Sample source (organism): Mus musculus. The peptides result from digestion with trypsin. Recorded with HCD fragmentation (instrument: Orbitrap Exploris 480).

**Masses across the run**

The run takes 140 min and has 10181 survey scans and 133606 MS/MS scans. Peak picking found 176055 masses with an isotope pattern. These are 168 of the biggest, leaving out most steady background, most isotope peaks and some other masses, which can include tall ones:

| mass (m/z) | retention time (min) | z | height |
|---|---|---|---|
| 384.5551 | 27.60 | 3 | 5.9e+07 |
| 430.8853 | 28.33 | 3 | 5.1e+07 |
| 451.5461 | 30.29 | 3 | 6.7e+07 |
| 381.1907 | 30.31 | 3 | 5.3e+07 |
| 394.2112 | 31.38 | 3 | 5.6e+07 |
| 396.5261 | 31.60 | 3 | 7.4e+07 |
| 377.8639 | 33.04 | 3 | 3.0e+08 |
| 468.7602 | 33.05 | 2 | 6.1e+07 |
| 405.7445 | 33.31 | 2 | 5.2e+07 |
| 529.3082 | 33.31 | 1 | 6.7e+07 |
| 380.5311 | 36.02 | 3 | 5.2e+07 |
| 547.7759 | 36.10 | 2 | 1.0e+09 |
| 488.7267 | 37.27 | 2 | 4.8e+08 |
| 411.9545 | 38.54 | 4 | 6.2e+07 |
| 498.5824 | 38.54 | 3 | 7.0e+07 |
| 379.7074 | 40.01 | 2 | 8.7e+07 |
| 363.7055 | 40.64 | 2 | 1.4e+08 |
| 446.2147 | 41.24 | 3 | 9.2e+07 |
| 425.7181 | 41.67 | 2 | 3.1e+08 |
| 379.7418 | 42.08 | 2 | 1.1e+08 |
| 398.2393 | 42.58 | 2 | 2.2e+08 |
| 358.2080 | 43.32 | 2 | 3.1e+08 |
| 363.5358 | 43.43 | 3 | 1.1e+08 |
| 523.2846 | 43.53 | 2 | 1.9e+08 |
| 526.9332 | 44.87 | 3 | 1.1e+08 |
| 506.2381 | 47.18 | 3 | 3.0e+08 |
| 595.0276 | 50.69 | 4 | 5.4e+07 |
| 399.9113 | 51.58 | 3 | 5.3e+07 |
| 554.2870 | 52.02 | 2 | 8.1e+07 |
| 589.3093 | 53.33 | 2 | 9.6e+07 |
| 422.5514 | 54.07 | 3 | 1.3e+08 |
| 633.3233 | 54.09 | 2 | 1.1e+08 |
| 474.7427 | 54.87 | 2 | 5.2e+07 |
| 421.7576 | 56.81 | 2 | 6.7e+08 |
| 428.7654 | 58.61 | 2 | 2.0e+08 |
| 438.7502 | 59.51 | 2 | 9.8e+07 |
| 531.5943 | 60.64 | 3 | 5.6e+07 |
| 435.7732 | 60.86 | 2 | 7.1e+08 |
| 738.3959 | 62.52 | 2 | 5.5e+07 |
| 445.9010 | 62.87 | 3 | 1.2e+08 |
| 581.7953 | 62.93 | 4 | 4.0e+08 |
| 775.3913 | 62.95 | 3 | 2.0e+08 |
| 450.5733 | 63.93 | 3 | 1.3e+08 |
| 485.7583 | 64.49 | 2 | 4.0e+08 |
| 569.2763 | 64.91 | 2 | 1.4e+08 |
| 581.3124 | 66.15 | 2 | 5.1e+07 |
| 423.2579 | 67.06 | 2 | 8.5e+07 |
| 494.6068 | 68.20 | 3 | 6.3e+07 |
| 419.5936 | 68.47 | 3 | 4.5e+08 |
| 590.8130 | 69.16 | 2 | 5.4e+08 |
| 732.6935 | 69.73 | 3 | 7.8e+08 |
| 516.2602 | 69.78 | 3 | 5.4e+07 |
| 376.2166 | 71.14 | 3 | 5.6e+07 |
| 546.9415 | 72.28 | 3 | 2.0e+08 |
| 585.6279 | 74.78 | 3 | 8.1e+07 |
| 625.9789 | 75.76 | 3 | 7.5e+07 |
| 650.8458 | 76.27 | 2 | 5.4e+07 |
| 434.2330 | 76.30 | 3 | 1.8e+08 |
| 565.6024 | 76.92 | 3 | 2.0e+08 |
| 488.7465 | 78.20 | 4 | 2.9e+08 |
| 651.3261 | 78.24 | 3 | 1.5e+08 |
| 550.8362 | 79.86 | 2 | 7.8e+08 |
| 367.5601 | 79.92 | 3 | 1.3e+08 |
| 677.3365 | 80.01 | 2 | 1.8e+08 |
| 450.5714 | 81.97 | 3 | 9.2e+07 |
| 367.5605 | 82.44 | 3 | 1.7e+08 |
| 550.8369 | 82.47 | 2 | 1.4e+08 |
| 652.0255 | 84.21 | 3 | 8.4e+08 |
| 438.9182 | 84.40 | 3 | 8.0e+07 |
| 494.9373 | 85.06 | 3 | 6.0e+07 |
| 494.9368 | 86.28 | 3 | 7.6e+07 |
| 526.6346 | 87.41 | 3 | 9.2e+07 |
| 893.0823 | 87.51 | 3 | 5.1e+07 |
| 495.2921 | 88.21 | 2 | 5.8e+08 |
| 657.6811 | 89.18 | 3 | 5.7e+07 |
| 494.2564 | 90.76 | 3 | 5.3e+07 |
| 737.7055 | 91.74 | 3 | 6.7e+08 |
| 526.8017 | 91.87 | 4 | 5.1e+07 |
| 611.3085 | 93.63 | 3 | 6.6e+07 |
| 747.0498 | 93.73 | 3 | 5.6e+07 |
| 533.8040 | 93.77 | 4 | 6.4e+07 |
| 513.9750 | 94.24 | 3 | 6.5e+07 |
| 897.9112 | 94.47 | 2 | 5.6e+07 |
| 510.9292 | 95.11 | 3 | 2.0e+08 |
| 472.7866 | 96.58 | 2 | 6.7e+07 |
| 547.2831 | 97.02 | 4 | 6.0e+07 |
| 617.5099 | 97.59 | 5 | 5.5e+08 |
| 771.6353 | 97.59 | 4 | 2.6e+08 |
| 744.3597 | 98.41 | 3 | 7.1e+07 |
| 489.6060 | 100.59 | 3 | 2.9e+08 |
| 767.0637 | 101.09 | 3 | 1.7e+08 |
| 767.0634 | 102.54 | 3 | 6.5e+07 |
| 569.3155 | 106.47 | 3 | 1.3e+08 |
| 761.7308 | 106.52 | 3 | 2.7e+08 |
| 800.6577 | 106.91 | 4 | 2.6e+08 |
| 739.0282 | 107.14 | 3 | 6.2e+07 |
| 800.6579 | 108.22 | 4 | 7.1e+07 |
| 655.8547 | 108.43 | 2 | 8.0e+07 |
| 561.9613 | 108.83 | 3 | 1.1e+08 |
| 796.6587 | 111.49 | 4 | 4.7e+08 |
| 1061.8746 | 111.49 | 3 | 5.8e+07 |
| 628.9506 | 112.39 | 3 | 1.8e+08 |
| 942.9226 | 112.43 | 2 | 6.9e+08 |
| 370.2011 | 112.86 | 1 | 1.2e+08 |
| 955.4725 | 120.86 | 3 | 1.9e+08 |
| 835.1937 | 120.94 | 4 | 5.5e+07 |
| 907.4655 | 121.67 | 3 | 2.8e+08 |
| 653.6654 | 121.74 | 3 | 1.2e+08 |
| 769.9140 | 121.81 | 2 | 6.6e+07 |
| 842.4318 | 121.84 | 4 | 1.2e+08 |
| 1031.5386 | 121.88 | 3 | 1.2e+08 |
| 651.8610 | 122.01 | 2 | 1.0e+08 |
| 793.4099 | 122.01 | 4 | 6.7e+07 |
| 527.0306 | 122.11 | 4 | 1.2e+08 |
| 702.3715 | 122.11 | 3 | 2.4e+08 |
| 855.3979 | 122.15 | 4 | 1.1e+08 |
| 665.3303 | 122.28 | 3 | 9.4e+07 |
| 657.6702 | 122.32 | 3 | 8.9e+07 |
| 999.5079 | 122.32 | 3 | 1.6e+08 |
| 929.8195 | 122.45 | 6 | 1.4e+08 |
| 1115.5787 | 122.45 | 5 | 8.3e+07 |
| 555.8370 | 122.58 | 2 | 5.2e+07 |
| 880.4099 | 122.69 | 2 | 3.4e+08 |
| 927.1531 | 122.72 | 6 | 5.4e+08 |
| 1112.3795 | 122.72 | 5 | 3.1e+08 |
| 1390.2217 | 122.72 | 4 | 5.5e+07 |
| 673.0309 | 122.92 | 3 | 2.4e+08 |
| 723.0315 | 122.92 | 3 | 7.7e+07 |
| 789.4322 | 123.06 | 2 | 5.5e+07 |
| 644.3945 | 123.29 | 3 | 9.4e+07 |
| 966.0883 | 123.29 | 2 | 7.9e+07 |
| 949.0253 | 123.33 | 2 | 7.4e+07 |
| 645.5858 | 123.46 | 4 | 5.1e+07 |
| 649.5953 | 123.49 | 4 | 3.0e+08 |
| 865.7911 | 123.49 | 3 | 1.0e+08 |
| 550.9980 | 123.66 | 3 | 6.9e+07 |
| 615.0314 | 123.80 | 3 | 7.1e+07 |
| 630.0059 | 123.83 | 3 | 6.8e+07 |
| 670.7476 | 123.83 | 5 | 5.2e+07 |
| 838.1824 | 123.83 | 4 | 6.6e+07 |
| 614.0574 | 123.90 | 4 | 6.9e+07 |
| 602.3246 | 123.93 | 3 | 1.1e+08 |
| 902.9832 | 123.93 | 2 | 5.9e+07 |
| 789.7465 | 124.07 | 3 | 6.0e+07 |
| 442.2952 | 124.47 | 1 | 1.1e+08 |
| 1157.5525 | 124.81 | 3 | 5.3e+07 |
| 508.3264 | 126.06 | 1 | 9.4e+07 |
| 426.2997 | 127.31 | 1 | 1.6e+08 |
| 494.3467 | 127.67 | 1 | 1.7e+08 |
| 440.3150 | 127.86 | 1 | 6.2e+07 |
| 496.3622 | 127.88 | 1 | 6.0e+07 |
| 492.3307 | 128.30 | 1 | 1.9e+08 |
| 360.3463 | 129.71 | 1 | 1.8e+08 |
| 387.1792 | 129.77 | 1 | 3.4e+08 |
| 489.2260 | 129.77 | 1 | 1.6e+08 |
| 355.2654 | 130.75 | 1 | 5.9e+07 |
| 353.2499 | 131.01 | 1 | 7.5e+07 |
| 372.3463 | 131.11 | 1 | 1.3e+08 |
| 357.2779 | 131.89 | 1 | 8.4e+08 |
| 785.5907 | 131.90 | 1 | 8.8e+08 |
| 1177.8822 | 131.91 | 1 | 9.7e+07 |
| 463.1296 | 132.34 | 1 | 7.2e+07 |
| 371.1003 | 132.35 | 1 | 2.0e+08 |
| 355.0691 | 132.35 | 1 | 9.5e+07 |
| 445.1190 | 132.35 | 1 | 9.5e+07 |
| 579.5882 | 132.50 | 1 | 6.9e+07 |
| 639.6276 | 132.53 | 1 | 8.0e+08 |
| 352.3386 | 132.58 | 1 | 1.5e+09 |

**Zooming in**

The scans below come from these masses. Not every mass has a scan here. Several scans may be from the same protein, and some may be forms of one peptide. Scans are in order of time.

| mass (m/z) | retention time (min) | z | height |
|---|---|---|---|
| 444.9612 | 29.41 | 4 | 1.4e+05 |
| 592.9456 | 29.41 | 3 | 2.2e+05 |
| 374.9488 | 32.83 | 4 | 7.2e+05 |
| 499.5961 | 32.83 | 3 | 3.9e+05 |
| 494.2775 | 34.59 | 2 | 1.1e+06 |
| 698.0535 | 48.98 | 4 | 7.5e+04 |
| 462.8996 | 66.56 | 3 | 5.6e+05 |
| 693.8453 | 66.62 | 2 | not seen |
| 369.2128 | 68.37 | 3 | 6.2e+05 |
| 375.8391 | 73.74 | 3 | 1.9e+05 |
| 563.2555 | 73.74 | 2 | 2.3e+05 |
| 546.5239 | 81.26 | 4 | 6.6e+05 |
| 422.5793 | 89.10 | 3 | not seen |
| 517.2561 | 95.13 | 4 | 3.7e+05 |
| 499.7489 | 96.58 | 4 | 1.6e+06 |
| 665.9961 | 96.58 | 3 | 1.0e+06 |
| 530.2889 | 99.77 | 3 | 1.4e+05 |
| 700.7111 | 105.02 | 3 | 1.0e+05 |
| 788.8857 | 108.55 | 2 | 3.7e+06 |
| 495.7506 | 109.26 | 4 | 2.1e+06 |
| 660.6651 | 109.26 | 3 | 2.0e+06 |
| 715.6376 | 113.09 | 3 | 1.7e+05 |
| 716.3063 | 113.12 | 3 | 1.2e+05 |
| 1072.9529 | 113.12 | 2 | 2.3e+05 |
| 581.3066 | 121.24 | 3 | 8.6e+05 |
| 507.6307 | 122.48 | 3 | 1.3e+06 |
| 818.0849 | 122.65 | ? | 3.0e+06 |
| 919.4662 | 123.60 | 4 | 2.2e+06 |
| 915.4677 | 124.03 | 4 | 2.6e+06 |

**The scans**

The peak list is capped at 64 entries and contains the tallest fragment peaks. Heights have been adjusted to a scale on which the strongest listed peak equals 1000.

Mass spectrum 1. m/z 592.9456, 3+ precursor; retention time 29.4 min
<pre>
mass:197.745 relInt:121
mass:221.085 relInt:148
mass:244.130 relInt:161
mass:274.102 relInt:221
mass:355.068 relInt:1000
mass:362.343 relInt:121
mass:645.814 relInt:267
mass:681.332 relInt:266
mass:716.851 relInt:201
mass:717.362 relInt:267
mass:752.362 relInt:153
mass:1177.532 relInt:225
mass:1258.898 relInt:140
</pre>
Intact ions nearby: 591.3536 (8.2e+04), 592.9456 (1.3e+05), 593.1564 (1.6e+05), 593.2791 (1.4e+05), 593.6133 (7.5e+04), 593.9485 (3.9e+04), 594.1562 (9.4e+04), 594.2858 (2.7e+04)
Annotated peaks:
  1177.532 y10
  645.814 y11^2
  681.332 y12^2
  716.851 y13^2
  752.362 y14^2
  274.102 b3
  244.130 internal DK
Rank 1: GDTAAALEDDNEGDKKK (fairly high, 90%)

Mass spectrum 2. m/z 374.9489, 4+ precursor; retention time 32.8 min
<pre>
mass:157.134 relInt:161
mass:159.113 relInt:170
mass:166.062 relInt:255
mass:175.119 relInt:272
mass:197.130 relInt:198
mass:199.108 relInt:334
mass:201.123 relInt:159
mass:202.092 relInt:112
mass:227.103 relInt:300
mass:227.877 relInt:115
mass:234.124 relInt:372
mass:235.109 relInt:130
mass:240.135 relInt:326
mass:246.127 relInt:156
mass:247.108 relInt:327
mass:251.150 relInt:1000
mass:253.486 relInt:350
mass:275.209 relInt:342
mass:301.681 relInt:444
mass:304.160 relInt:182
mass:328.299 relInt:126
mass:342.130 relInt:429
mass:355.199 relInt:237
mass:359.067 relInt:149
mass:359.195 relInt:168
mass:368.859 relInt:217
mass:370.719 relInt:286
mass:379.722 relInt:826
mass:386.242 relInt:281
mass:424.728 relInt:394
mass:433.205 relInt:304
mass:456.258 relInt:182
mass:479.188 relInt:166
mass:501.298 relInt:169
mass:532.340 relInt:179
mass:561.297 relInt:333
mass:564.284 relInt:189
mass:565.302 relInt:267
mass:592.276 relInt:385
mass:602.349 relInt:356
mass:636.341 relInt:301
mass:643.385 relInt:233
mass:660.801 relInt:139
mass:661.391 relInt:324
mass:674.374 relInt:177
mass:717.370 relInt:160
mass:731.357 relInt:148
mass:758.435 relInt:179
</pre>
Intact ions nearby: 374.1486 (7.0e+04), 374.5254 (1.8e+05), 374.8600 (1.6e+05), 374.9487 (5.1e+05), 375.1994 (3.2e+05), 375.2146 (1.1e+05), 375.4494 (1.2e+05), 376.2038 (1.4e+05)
Annotated peaks:
  275.209 y2
  532.340 y4
  661.391 y5
  758.435 y6
  379.722 y6^2
  253.486 y6^3
  251.150 b2
  592.276 b5
  386.242 y3-H2O
  643.385 y5-H2O
  370.719 y6-H2O^2
  342.130 internal PED
  355.199 internal PEK
  479.188 internal HPED
Rank 1: LHPEDFPEKEKK (high, 99%)

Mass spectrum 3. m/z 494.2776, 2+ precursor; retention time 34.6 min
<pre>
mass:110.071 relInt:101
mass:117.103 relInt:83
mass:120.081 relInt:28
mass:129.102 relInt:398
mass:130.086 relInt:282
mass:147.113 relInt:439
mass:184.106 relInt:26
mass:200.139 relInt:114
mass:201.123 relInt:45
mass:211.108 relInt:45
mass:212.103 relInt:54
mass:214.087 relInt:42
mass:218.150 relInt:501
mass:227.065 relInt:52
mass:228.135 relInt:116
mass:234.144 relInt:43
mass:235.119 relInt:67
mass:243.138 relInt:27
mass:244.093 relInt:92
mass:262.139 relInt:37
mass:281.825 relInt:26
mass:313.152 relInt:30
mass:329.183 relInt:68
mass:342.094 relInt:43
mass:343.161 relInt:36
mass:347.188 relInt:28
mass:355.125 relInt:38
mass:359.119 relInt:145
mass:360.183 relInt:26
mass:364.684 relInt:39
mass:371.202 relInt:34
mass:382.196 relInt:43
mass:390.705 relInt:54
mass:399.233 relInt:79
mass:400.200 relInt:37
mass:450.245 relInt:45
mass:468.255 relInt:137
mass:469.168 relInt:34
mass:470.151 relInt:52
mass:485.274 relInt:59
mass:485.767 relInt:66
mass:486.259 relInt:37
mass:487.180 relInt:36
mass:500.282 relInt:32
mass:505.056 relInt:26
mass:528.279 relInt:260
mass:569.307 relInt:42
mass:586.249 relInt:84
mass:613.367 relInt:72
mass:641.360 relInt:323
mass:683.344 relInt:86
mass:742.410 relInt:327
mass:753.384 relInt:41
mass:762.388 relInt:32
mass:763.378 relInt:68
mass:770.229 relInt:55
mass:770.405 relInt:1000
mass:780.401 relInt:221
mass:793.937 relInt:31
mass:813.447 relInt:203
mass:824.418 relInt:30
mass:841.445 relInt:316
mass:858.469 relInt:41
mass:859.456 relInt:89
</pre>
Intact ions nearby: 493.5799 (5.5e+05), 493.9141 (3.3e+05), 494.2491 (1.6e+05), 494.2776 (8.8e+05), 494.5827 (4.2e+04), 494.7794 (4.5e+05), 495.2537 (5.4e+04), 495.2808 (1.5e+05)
Annotated peaks:
  147.113 y1
  218.150 y2
  399.233 b3
  528.279 b4
  641.360 b5
  770.405 b6
  841.445 b7
  129.102 y1-H2O
  130.086 y1-NH3
  200.139 y2-H2O
  201.123 y2-NH3
  329.183 y3-H2O
  753.384 b6-NH3
  824.418 b7-NH3
  500.282 a4
  613.367 a5
  742.410 a6
  813.447 a7
  485.274 precursor-H2O^2
  485.767 precursor-NH3^2
Rank 1: RLEELEAK (medium, 80%)

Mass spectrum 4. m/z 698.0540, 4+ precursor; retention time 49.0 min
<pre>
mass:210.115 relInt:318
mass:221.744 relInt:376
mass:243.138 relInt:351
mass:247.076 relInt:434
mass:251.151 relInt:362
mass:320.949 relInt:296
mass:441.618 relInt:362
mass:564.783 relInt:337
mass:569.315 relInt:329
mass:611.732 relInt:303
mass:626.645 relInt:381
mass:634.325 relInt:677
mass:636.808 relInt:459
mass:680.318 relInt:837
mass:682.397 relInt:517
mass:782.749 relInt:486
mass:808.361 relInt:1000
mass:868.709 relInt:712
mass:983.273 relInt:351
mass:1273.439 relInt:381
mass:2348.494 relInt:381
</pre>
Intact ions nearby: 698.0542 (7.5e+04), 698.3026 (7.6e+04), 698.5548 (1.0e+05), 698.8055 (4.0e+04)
Annotated peaks:
  569.315 y5
  682.397 y6
  564.783 y10^2
  636.808 y12^2
  680.318 y13^2
  251.151 b2
  808.361 b7
Rank 1: LHNENAEMDSDSSSSGTETDLHGSLR (fairly high, 90%)

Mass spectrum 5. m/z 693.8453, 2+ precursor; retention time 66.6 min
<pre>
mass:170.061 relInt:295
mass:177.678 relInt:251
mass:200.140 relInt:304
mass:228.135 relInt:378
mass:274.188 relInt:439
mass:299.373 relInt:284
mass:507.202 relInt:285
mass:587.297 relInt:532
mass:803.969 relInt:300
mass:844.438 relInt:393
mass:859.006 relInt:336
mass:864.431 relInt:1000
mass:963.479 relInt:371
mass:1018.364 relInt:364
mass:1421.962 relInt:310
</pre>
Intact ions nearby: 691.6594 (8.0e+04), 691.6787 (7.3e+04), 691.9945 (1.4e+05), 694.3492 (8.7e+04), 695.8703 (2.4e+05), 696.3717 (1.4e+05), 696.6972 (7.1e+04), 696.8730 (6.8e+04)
Annotated peaks:
  587.297 y5
  844.438 y7
  228.135 b2
  200.140 a2
Rank 1: NLEWKEPPSMR (fairly high, 90%)

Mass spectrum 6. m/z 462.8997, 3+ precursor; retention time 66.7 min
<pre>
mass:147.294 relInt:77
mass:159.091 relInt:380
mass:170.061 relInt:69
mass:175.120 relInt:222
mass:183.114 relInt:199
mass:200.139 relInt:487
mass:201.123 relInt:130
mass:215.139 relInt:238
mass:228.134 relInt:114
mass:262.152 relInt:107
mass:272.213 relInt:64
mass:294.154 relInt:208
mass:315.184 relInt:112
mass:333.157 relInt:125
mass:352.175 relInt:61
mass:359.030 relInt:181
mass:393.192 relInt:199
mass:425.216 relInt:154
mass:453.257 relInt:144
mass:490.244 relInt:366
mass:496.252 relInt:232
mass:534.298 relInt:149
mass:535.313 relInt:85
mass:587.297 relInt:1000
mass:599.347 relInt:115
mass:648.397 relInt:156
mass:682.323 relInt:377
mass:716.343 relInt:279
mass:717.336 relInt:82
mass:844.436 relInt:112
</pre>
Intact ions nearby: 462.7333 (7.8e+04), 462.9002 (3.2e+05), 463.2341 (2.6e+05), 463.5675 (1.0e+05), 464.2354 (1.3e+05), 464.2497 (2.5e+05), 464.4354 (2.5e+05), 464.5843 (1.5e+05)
The same neutral mass as scan 5, at another charge and at about the same time. Shared peaks include that scan's b2, y5 and y7.
Annotated peaks:
  175.120 y1
  393.192 y3
  490.244 y4
  587.297 y5
  294.154 y5^2
  716.343 y6
  844.436 y7
  228.134 b2
  200.139 a2
  315.184 internal WK
  159.091 W immonium
Rank 1: NLEWKEPPSMR (high, 99%)

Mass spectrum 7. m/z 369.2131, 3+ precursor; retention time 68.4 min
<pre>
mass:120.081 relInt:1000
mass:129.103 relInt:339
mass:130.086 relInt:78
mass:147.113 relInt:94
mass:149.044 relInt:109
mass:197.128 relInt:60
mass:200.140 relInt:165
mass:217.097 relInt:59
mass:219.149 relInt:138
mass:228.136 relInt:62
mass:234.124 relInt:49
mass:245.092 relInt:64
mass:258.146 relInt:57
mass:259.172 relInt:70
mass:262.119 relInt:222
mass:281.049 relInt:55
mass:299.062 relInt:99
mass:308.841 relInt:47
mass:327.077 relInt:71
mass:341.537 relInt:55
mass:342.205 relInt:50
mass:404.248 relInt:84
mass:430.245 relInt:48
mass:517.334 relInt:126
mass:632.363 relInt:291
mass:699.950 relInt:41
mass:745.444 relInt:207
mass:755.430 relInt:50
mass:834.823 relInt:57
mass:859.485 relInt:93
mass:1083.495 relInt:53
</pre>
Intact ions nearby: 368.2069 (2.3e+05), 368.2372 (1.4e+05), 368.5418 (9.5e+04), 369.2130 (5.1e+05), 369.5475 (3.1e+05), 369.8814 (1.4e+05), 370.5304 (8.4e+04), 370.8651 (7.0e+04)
Annotated peaks:
  147.113 y1
  404.248 y3
  517.334 y4
  259.172 y4^2
  632.363 y5
  745.444 y6
  859.485 y7
  430.245 y7^2
  129.103 y1-H2O
  130.086 y1-NH3
  258.146 y2-H2O
  219.149 a2
  200.140 internal NI-CO
  228.136 internal NI
  234.124 internal FN-CO
  262.119 internal FN
  120.081 F immonium
Rank 1: VFNIDLKEK (high, 99%)

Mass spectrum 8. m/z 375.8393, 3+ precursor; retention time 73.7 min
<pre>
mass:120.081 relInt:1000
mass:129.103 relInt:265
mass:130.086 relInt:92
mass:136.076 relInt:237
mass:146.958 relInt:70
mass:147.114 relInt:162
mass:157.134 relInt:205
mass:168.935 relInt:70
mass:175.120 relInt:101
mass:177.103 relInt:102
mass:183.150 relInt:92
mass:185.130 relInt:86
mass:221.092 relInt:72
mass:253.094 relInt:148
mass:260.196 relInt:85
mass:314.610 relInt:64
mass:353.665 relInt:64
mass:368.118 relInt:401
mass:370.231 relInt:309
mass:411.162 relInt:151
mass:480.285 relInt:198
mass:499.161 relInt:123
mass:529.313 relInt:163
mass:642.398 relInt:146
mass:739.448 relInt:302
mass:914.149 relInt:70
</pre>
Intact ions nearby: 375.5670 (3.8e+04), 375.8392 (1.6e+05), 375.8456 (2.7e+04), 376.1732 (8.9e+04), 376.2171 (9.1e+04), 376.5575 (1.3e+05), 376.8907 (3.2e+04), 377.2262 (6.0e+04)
Annotated peaks:
  147.114 y1
  260.196 y2
  480.285 y4
  253.094 b2
  368.118 b3
  499.161 b4
  129.103 y1-H2O
  130.086 y1-NH3
  314.610 b5-H2O^2
  221.092 internal GY
  120.081 F immonium
  136.076 Y immonium
Rank 1: DHDMFGYIK (high, 99%)

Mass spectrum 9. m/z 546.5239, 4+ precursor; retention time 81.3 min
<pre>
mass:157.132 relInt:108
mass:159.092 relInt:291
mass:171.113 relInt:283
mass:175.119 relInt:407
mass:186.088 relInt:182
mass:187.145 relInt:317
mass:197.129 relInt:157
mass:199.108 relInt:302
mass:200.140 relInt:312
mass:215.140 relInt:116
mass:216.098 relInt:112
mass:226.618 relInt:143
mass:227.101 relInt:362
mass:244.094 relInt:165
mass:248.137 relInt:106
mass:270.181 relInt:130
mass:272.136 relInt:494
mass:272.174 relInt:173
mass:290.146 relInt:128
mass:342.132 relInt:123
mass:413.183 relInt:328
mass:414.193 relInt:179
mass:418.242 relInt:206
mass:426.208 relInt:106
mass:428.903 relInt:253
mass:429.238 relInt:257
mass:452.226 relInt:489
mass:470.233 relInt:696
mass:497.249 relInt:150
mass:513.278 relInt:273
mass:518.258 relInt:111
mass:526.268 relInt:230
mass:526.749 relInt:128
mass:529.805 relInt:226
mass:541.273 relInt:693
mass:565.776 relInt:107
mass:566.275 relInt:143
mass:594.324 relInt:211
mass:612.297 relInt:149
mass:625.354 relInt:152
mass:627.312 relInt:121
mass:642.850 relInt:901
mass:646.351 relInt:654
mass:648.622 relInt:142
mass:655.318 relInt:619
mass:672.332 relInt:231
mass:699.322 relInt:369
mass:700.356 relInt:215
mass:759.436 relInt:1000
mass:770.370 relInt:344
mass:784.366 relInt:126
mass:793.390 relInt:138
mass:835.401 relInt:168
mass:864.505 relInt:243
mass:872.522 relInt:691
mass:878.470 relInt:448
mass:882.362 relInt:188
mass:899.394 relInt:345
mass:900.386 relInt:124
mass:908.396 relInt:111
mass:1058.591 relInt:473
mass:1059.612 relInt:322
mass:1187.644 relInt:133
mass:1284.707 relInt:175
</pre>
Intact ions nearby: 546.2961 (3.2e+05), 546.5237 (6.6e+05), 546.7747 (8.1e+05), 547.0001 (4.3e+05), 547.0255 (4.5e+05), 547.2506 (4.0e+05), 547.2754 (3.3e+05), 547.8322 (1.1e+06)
Annotated peaks:
  175.119 y1
  290.146 y2
  418.242 y3
  646.351 y5
  759.436 y6
  872.522 y7
  1058.591 y8
  529.805 y8^2
  1187.644 y9
  594.324 y9^2
  1284.707 y10
  642.850 y10^2
  428.903 y10^3
  272.136 b2
  470.233 b4
  541.273 b5
  655.318 b6
  784.366 b7
  899.394 b8
  452.226 b4-H2O
  226.618 b4-H2O^2
  882.362 b8-NH3
  513.278 a5
  171.113 internal PT-CO
  186.088 internal AN
  199.108 internal PT
  216.098 internal NE-CO
  227.101 internal PE
  244.094 internal NE
  342.132 internal EDP
  413.183 internal PEW
  526.268 internal PEWI
  159.092 W immonium
  429.238 y10^3 isotope
Rank 1: RDPTANEDPEWILVEKDR (high, 99%)

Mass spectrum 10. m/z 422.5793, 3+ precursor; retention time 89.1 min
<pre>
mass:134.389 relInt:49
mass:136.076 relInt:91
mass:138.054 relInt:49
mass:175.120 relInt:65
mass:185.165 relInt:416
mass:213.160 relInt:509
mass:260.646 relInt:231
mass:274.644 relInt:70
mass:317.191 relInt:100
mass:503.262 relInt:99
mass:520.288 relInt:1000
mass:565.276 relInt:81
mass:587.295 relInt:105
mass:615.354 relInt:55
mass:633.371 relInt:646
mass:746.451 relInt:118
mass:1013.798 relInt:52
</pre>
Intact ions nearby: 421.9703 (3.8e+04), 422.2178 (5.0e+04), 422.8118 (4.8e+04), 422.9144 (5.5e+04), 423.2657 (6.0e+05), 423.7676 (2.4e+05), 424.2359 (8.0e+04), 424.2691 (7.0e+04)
Annotated peaks:
  520.288 y4
  260.646 y4^2
  317.191 y5^2
  633.371 b5
  746.451 b6
  503.262 y4-NH3
  615.354 b5-H2O
  136.076 Y immonium
Rank 1: LYIKDILEMK (low, 50%)

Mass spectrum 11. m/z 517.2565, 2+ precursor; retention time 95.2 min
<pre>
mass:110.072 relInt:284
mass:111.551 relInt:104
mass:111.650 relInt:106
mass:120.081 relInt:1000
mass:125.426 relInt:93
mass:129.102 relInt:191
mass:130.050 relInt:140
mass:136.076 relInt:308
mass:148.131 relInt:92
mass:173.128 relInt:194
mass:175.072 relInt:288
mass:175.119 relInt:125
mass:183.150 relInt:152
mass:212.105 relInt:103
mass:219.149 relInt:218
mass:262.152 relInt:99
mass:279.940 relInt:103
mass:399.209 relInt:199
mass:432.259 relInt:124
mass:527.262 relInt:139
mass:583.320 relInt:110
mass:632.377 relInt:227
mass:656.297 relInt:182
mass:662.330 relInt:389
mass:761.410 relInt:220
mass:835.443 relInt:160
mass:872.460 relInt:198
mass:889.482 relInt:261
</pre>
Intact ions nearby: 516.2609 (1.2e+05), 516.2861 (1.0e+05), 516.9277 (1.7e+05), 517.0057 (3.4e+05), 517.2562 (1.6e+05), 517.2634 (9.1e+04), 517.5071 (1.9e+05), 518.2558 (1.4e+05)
Annotated peaks: no ion series assigned
Rank 1: unidentified

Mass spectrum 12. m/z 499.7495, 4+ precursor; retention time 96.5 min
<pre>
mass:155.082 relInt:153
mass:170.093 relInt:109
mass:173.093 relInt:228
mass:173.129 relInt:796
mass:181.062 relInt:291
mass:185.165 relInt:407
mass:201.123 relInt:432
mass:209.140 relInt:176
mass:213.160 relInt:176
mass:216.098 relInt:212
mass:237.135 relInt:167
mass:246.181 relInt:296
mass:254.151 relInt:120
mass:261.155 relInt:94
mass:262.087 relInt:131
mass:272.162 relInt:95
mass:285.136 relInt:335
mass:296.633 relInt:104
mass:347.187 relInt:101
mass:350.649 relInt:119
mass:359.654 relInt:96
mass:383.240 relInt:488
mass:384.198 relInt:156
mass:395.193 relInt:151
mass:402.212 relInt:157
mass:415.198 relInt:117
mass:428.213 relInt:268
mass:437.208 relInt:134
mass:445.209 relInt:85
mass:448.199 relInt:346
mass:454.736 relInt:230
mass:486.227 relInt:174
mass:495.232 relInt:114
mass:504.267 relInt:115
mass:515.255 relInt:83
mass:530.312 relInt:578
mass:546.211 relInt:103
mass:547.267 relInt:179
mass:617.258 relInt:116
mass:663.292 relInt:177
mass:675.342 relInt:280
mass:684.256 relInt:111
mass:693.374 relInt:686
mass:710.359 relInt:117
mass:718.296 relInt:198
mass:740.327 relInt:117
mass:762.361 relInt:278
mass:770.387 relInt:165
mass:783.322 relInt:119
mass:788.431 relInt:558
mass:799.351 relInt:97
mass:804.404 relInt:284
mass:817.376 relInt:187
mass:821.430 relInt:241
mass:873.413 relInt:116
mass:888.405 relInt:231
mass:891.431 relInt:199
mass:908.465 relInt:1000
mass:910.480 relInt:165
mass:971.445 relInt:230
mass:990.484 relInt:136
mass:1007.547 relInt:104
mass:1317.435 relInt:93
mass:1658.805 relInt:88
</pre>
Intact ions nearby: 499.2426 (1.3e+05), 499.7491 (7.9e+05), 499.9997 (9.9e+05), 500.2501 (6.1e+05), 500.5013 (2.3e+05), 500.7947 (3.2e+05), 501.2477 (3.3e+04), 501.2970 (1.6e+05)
Annotated peaks:
  246.181 y2
  383.240 y3
  530.312 y4
  693.374 y5
  347.187 y5^2
  821.430 y6
  908.465 y7
  454.736 y7^2
  1007.547 y8
  504.267 y8^2
  262.087 b2
  546.211 b4
  617.258 b5
  718.296 b6
  359.654 b6^2
  817.376 b7
  888.405 b8
  495.232 b9^2
  804.404 y6-NH3
  891.431 y7-NH3
  350.649 b6-H2O^2
  799.351 b7-H2O
  971.445 b9-H2O
  486.227 b9-H2O^2
  155.082 internal AT-H2O
  173.093 internal AT
  173.129 internal TV-CO
  201.123 internal TV
  209.140 internal HV-CO
  216.098 internal SQ
  237.135 internal HV
  254.151 internal ATV-H2O
  272.162 internal ATV
  285.136 internal FH
  448.199 internal YFH
  547.267 internal YFHV
Rank 1: NM[Oxidation]FHATVATVSQYFHVK (high, 99%)

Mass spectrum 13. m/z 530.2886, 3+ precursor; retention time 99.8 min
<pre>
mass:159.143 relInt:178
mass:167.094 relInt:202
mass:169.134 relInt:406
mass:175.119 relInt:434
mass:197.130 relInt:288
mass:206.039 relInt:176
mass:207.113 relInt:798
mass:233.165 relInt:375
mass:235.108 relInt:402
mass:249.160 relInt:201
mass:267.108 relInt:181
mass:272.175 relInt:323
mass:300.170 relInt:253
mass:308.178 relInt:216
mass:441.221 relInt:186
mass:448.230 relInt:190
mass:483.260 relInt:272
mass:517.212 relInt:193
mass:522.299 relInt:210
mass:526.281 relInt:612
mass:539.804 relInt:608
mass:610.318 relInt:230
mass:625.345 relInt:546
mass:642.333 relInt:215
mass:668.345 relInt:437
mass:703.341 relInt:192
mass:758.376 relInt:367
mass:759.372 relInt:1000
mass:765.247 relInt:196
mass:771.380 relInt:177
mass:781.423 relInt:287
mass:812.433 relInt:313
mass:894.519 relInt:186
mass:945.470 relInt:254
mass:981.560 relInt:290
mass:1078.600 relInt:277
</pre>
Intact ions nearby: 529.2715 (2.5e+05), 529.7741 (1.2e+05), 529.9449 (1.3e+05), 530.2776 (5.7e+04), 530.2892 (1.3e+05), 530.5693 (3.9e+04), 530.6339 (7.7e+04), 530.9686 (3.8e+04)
Annotated peaks:
  175.119 y1
  441.221 y3
  668.345 y5
  781.423 y6
  894.519 y7
  981.560 y8
  1078.600 y9
  539.804 y9^2
  235.108 b2
  207.113 a2
Rank 1: SFIYPSLLQVHER (high, 99%)

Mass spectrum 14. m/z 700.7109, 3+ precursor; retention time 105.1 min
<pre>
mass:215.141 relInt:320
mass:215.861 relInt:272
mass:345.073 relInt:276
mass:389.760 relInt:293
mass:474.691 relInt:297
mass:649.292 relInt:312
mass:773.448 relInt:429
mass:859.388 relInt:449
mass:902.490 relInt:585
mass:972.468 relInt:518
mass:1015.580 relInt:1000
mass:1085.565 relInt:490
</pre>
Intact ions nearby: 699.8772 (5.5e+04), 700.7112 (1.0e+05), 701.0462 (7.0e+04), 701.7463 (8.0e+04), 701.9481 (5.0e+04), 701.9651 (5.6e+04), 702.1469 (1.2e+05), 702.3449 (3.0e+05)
Annotated peaks:
  773.448 y6
  902.490 y7
  1015.580 y8
  859.388 b7
  972.468 b8
  1085.565 b9
Rank 1: KEESEQQLILELEDLRK (fairly high, 90%)

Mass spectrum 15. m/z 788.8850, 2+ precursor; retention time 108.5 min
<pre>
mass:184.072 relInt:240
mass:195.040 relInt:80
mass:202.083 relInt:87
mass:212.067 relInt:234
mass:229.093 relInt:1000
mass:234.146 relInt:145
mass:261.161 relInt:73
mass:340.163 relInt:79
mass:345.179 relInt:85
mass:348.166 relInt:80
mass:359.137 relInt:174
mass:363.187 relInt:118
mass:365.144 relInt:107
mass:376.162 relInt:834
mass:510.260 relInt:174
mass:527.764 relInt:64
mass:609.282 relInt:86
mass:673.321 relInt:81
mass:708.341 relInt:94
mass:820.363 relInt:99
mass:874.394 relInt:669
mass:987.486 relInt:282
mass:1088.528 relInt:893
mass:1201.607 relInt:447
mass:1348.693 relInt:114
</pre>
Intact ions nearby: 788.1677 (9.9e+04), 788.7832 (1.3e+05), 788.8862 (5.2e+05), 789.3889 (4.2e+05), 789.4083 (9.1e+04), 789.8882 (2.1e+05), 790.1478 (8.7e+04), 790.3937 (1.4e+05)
Annotated peaks:
  234.146 y2
  363.187 y3
  510.260 y4
  673.321 y5
  874.394 y7
  987.486 y8
  1088.528 y9
  1201.607 y10
  1348.693 y11
  229.093 b2
  376.162 b3
  345.179 y3-H2O
  212.067 b2-NH3
  359.137 b3-NH3
  348.166 a3
  184.072 internal SN-H2O
  202.083 internal SN
  261.161 internal FI
  365.144 internal SNY
Rank 1: NNFITISNYFESK (high, 99%)

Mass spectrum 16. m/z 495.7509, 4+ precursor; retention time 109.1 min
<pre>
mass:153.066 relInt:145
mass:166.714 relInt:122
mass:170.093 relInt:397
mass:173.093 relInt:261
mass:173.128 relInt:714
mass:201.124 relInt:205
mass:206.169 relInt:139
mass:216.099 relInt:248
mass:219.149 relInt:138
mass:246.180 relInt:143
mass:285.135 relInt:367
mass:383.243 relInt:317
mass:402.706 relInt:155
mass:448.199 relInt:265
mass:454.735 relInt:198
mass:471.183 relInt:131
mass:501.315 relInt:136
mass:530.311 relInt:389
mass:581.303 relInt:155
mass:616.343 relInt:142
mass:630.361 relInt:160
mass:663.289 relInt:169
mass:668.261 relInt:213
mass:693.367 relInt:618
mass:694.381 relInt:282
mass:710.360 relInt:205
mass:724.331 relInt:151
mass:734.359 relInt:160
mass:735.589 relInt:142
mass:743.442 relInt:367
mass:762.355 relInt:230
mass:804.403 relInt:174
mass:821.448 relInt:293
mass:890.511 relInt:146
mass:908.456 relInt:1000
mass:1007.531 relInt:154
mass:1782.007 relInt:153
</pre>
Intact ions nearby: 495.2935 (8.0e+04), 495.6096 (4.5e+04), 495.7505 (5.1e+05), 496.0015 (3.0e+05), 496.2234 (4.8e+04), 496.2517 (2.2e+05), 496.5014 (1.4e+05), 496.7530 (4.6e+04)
Compared with scan 12, the neutral mass is about 15.99 Da lighter. Recurring here: that scan's y2, y3, y4, y5, y7, y7^2 and y8.
Annotated peaks:
  246.180 y2
  383.243 y3
  530.311 y4
  693.367 y5
  908.456 y7
  454.735 y7^2
  1007.531 y8
  804.403 y6-NH3
  402.706 y6-NH3^2
  581.303 y10-H2O^2
  448.199 internal YFH
Rank 1: NMFHATVATVSQYFHVK (fairly high, 90%)

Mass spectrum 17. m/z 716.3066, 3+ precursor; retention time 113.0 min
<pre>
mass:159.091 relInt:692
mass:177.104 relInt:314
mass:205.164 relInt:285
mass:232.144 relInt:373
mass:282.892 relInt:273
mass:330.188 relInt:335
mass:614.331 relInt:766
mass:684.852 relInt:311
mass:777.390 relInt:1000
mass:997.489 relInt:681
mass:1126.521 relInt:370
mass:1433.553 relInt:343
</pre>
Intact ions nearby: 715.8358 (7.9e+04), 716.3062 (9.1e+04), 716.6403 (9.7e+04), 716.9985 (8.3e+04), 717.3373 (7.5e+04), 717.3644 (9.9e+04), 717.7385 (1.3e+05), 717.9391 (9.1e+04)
Annotated peaks:
  614.331 y4
  777.390 y5
  997.489 y7
  1126.521 y8
  159.091 W immonium
Rank 1: NSWGSDWGEEGYYYLYR via the M+2 peak (fairly high, 90%)

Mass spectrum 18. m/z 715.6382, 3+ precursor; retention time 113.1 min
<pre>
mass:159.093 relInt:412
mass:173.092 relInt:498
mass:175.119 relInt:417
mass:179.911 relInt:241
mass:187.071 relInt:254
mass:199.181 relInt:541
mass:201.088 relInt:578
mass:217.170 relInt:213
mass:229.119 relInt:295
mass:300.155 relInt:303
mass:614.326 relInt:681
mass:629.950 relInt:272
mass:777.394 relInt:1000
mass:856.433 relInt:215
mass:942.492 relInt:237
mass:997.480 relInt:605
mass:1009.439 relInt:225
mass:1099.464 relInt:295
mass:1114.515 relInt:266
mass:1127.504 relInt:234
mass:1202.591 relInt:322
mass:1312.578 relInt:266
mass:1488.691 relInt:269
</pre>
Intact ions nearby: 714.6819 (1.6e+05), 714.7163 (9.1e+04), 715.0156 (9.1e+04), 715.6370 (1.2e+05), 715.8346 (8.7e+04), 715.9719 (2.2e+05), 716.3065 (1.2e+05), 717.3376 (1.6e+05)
Annotated peaks:
  175.119 y1
  614.326 y4
  777.394 y5
  997.480 y7
  1312.578 y10
  159.093 W immonium
Rank 1: NSWGSDWGEEGYYYLYR (fairly high, 90%)

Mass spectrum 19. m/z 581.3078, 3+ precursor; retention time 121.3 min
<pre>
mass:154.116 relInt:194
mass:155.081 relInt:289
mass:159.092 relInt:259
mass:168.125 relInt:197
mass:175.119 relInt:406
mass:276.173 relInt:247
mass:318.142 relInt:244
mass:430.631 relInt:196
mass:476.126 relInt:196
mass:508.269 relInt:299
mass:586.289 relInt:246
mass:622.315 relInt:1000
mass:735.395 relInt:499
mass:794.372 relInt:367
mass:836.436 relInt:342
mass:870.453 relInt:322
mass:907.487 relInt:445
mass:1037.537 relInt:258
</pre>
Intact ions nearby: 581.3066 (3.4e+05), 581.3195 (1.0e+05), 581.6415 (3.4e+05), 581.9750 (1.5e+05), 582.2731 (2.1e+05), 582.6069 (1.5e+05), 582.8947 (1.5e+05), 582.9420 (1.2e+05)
Annotated peaks:
  175.119 y1
  508.269 y3
  622.315 y4
  735.395 y5
  836.436 y6
  907.487 y7
  276.173 b2
  155.081 internal PG
  159.092 W immonium
Rank 1: FKPGYLEATLNWFR (high, 99%)

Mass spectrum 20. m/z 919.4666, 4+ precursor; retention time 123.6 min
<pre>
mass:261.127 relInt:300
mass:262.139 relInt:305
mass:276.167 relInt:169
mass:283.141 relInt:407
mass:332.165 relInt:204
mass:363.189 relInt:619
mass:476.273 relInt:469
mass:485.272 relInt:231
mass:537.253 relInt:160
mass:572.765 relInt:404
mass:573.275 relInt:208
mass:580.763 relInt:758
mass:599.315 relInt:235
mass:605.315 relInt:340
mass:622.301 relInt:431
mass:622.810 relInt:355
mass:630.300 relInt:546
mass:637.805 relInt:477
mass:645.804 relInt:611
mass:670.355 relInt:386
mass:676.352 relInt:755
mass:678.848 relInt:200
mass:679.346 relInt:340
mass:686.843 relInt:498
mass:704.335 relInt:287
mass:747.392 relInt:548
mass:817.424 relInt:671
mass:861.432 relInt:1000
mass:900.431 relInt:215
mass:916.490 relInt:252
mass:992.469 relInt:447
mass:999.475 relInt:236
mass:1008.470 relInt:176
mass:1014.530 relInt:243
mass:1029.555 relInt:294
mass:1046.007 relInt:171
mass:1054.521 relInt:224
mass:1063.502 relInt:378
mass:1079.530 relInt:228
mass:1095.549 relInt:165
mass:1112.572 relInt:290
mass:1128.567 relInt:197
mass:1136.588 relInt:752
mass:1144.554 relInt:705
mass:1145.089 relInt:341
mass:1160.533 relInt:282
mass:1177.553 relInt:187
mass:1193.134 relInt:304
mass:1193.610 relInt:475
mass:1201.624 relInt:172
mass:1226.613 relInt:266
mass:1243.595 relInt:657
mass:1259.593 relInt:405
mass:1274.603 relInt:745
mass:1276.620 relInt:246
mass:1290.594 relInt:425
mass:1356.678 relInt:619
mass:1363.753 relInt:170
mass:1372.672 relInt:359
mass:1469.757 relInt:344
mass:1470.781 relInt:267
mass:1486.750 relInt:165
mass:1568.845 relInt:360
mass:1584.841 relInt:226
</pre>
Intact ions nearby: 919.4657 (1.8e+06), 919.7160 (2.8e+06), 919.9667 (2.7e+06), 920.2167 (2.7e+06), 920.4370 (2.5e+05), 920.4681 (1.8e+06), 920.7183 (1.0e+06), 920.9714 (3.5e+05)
Annotated peaks:
  262.139 y2
  363.189 y3
  476.273 y4
  605.315 y5
  676.352 y6
  747.392 y7
  861.432 y8
  992.469 y9
  1063.502 y10
  1177.553 y11
  1274.603 y12
  637.805 y12^2
  1046.007 y19^2
  1095.549 y20^2
  261.127 b2
  332.165 b3
  1160.533 b10
  580.763 b10^2
  1259.593 b11
  630.300 b11^2
  1372.672 b12
  686.843 b12^2
  1584.841 b14
  1014.530 b18-NH3^2
  283.141 internal PNA
  485.272 internal KQDL
Rank 1: M[Oxidation]LAEDELRDAVLLVFANKQDLPNAMNAAEITDK (high, 99%)

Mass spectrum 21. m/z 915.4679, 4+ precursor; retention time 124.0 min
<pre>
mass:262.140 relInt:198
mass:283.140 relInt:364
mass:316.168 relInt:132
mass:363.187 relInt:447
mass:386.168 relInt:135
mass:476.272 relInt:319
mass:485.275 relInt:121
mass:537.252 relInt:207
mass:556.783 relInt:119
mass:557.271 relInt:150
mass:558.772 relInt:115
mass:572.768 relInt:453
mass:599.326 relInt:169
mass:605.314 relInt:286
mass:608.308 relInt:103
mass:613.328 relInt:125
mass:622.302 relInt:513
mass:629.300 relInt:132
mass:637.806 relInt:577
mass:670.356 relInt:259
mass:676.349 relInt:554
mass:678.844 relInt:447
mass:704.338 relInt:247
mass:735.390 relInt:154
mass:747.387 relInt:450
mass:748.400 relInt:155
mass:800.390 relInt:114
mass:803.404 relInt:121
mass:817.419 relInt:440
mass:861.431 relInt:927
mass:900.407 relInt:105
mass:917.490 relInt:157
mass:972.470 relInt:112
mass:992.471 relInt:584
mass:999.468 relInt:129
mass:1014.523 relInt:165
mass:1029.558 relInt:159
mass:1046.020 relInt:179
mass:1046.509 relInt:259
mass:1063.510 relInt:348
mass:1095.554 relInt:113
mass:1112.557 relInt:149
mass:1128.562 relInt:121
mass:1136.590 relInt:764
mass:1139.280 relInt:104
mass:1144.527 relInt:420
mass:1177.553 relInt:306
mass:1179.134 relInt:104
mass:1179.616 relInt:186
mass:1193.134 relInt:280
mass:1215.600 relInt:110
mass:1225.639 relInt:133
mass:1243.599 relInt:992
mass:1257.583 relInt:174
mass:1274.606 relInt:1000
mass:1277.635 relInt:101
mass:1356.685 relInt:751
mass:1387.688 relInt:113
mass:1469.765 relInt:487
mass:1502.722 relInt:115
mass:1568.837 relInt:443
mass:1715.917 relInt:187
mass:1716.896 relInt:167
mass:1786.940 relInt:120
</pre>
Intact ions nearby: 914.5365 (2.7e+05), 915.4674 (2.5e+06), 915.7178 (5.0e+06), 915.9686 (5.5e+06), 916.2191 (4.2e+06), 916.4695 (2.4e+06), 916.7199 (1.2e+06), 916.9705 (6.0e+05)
Compared with scan 20, this peptide measures about 15.99 Da lighter. Recurring here: scan 20's y8, y9, y10, y11, y12, y12^2, y19^2 and y20^2. Shifted by that mass, divided by the ion's charge: scan 20's b3 to 316.168, b10 to 1144.527, b10^2 to 572.768, b11 to 1243.599, b11^2 to 622.302.
Annotated peaks:
  262.140 y2
  363.187 y3
  476.272 y4
  605.314 y5
  676.349 y6
  747.387 y7
  861.431 y8
  992.471 y9
  1063.510 y10
  1177.553 y11
  1274.606 y12
  637.806 y12^2
  1387.688 y13
  1502.722 y14
  972.470 y18^2
  1046.020 y19^2
  1095.554 y20^2
  316.168 b3
  537.252 b9^2
  1144.527 b10
  572.768 b10^2
  1243.599 b11
  622.302 b11^2
  1356.685 b12
  678.844 b12^2
  1469.765 b13
  735.390 b13^2
  1568.837 b14
  1715.917 b15
  1786.940 b16
  1136.590 b20^2
  1193.134 b21^2
  1257.583 y12-NH3
  1215.600 a11
  283.140 internal PNA
  386.168 internal NAAE
  485.275 internal KQDL
Rank 1: MLAEDELRDAVLLVFANKQDLPNAMNAAEITDK (high, 99%)

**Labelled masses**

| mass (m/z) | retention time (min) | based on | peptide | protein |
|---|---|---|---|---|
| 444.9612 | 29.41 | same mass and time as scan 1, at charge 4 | GDTAAALEDDNEGDKKK | Eif5b |
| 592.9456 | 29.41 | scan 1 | GDTAAALEDDNEGDKKK | Eif5b |
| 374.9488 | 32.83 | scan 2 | LHPEDFPEKEKK | Ndufc2 |
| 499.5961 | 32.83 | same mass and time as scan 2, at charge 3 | LHPEDFPEKEKK | Ndufc2 |
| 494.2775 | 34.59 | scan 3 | RLEELEAK (uncertain) | Eif5b, if the peptide is right |
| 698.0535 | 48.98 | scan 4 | LHNENAEMDSDSSSSGTETDLHGSLR | Ube2z |
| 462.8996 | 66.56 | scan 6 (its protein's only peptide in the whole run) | NLEWKEPPSMR | Fcgrt (rests on one peptide) |
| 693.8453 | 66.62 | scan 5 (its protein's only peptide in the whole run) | NLEWKEPPSMR | Fcgrt (rests on one peptide) |
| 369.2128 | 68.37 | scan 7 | VFNIDLKEK | Ifi211 (or a close relative) |
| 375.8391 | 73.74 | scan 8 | DHDMFGYIK | Ndufc2 |
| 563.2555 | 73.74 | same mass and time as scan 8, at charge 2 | DHDMFGYIK | Ndufc2 |
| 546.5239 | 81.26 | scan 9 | RDPTANEDPEWILVEKDR | Rcn2 |
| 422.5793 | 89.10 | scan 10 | LYIKDILEMK (uncertain) | Stn1, if the peptide is right |
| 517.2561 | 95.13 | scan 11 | not assigned | - |
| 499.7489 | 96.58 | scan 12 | NM[Oxidation]FHATVATVSQYFHVK | Ifi211 (or a close relative) |
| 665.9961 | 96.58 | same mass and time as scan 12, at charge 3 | NM[Oxidation]FHATVATVSQYFHVK | Ifi211 (or a close relative) |
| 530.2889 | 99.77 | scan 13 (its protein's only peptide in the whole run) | SFIYPSLLQVHER | Zfp869 (rests on one peptide) |
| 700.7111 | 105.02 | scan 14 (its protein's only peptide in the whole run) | KEESEQQLILELEDLRK | Pcnt (rests on one peptide) |
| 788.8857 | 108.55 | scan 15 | NNFITISNYFESK | Ifi211 (or a close relative) |
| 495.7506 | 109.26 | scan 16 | NMFHATVATVSQYFHVK | Ifi211 (or a close relative) |
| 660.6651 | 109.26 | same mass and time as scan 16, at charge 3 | NMFHATVATVSQYFHVK | Ifi211 (or a close relative) |
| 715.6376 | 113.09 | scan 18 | NSWGSDWGEEGYYYLYR | Ctsf |
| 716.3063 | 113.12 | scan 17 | NSWGSDWGEEGYYYLYR via the M+2 peak | Ctsf |
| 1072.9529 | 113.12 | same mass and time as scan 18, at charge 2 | NSWGSDWGEEGYYYLYR | Ctsf |
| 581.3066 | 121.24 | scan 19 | FKPGYLEATLNWFR | Ppa2 |
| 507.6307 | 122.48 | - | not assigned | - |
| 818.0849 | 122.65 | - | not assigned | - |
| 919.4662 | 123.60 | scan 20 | M[Oxidation]LAEDELRDAVLLVFANKQDLPNAMNAAEITDK | Arf1 (or a close relative) |
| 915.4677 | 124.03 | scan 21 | MLAEDELRDAVLLVFANKQDLPNAMNAAEITDK | Arf1 (or a close relative) |

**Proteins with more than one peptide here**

- Scans 2 and 8: 2 peptides of NADH dehydrogenase [ubiquinone] 1 subunit C2 (Ndufc2, Q9CQ54). These scans cover residues 87-107 of its 120 residues.
- Scans 7, 12, 15 and 16: 3 peptides of Interferon-activable protein 211 (Ifi211, P0DOV1). These scans cover residues 251-276 and 280-292 of its 425 residues. Each could also come from a close relative.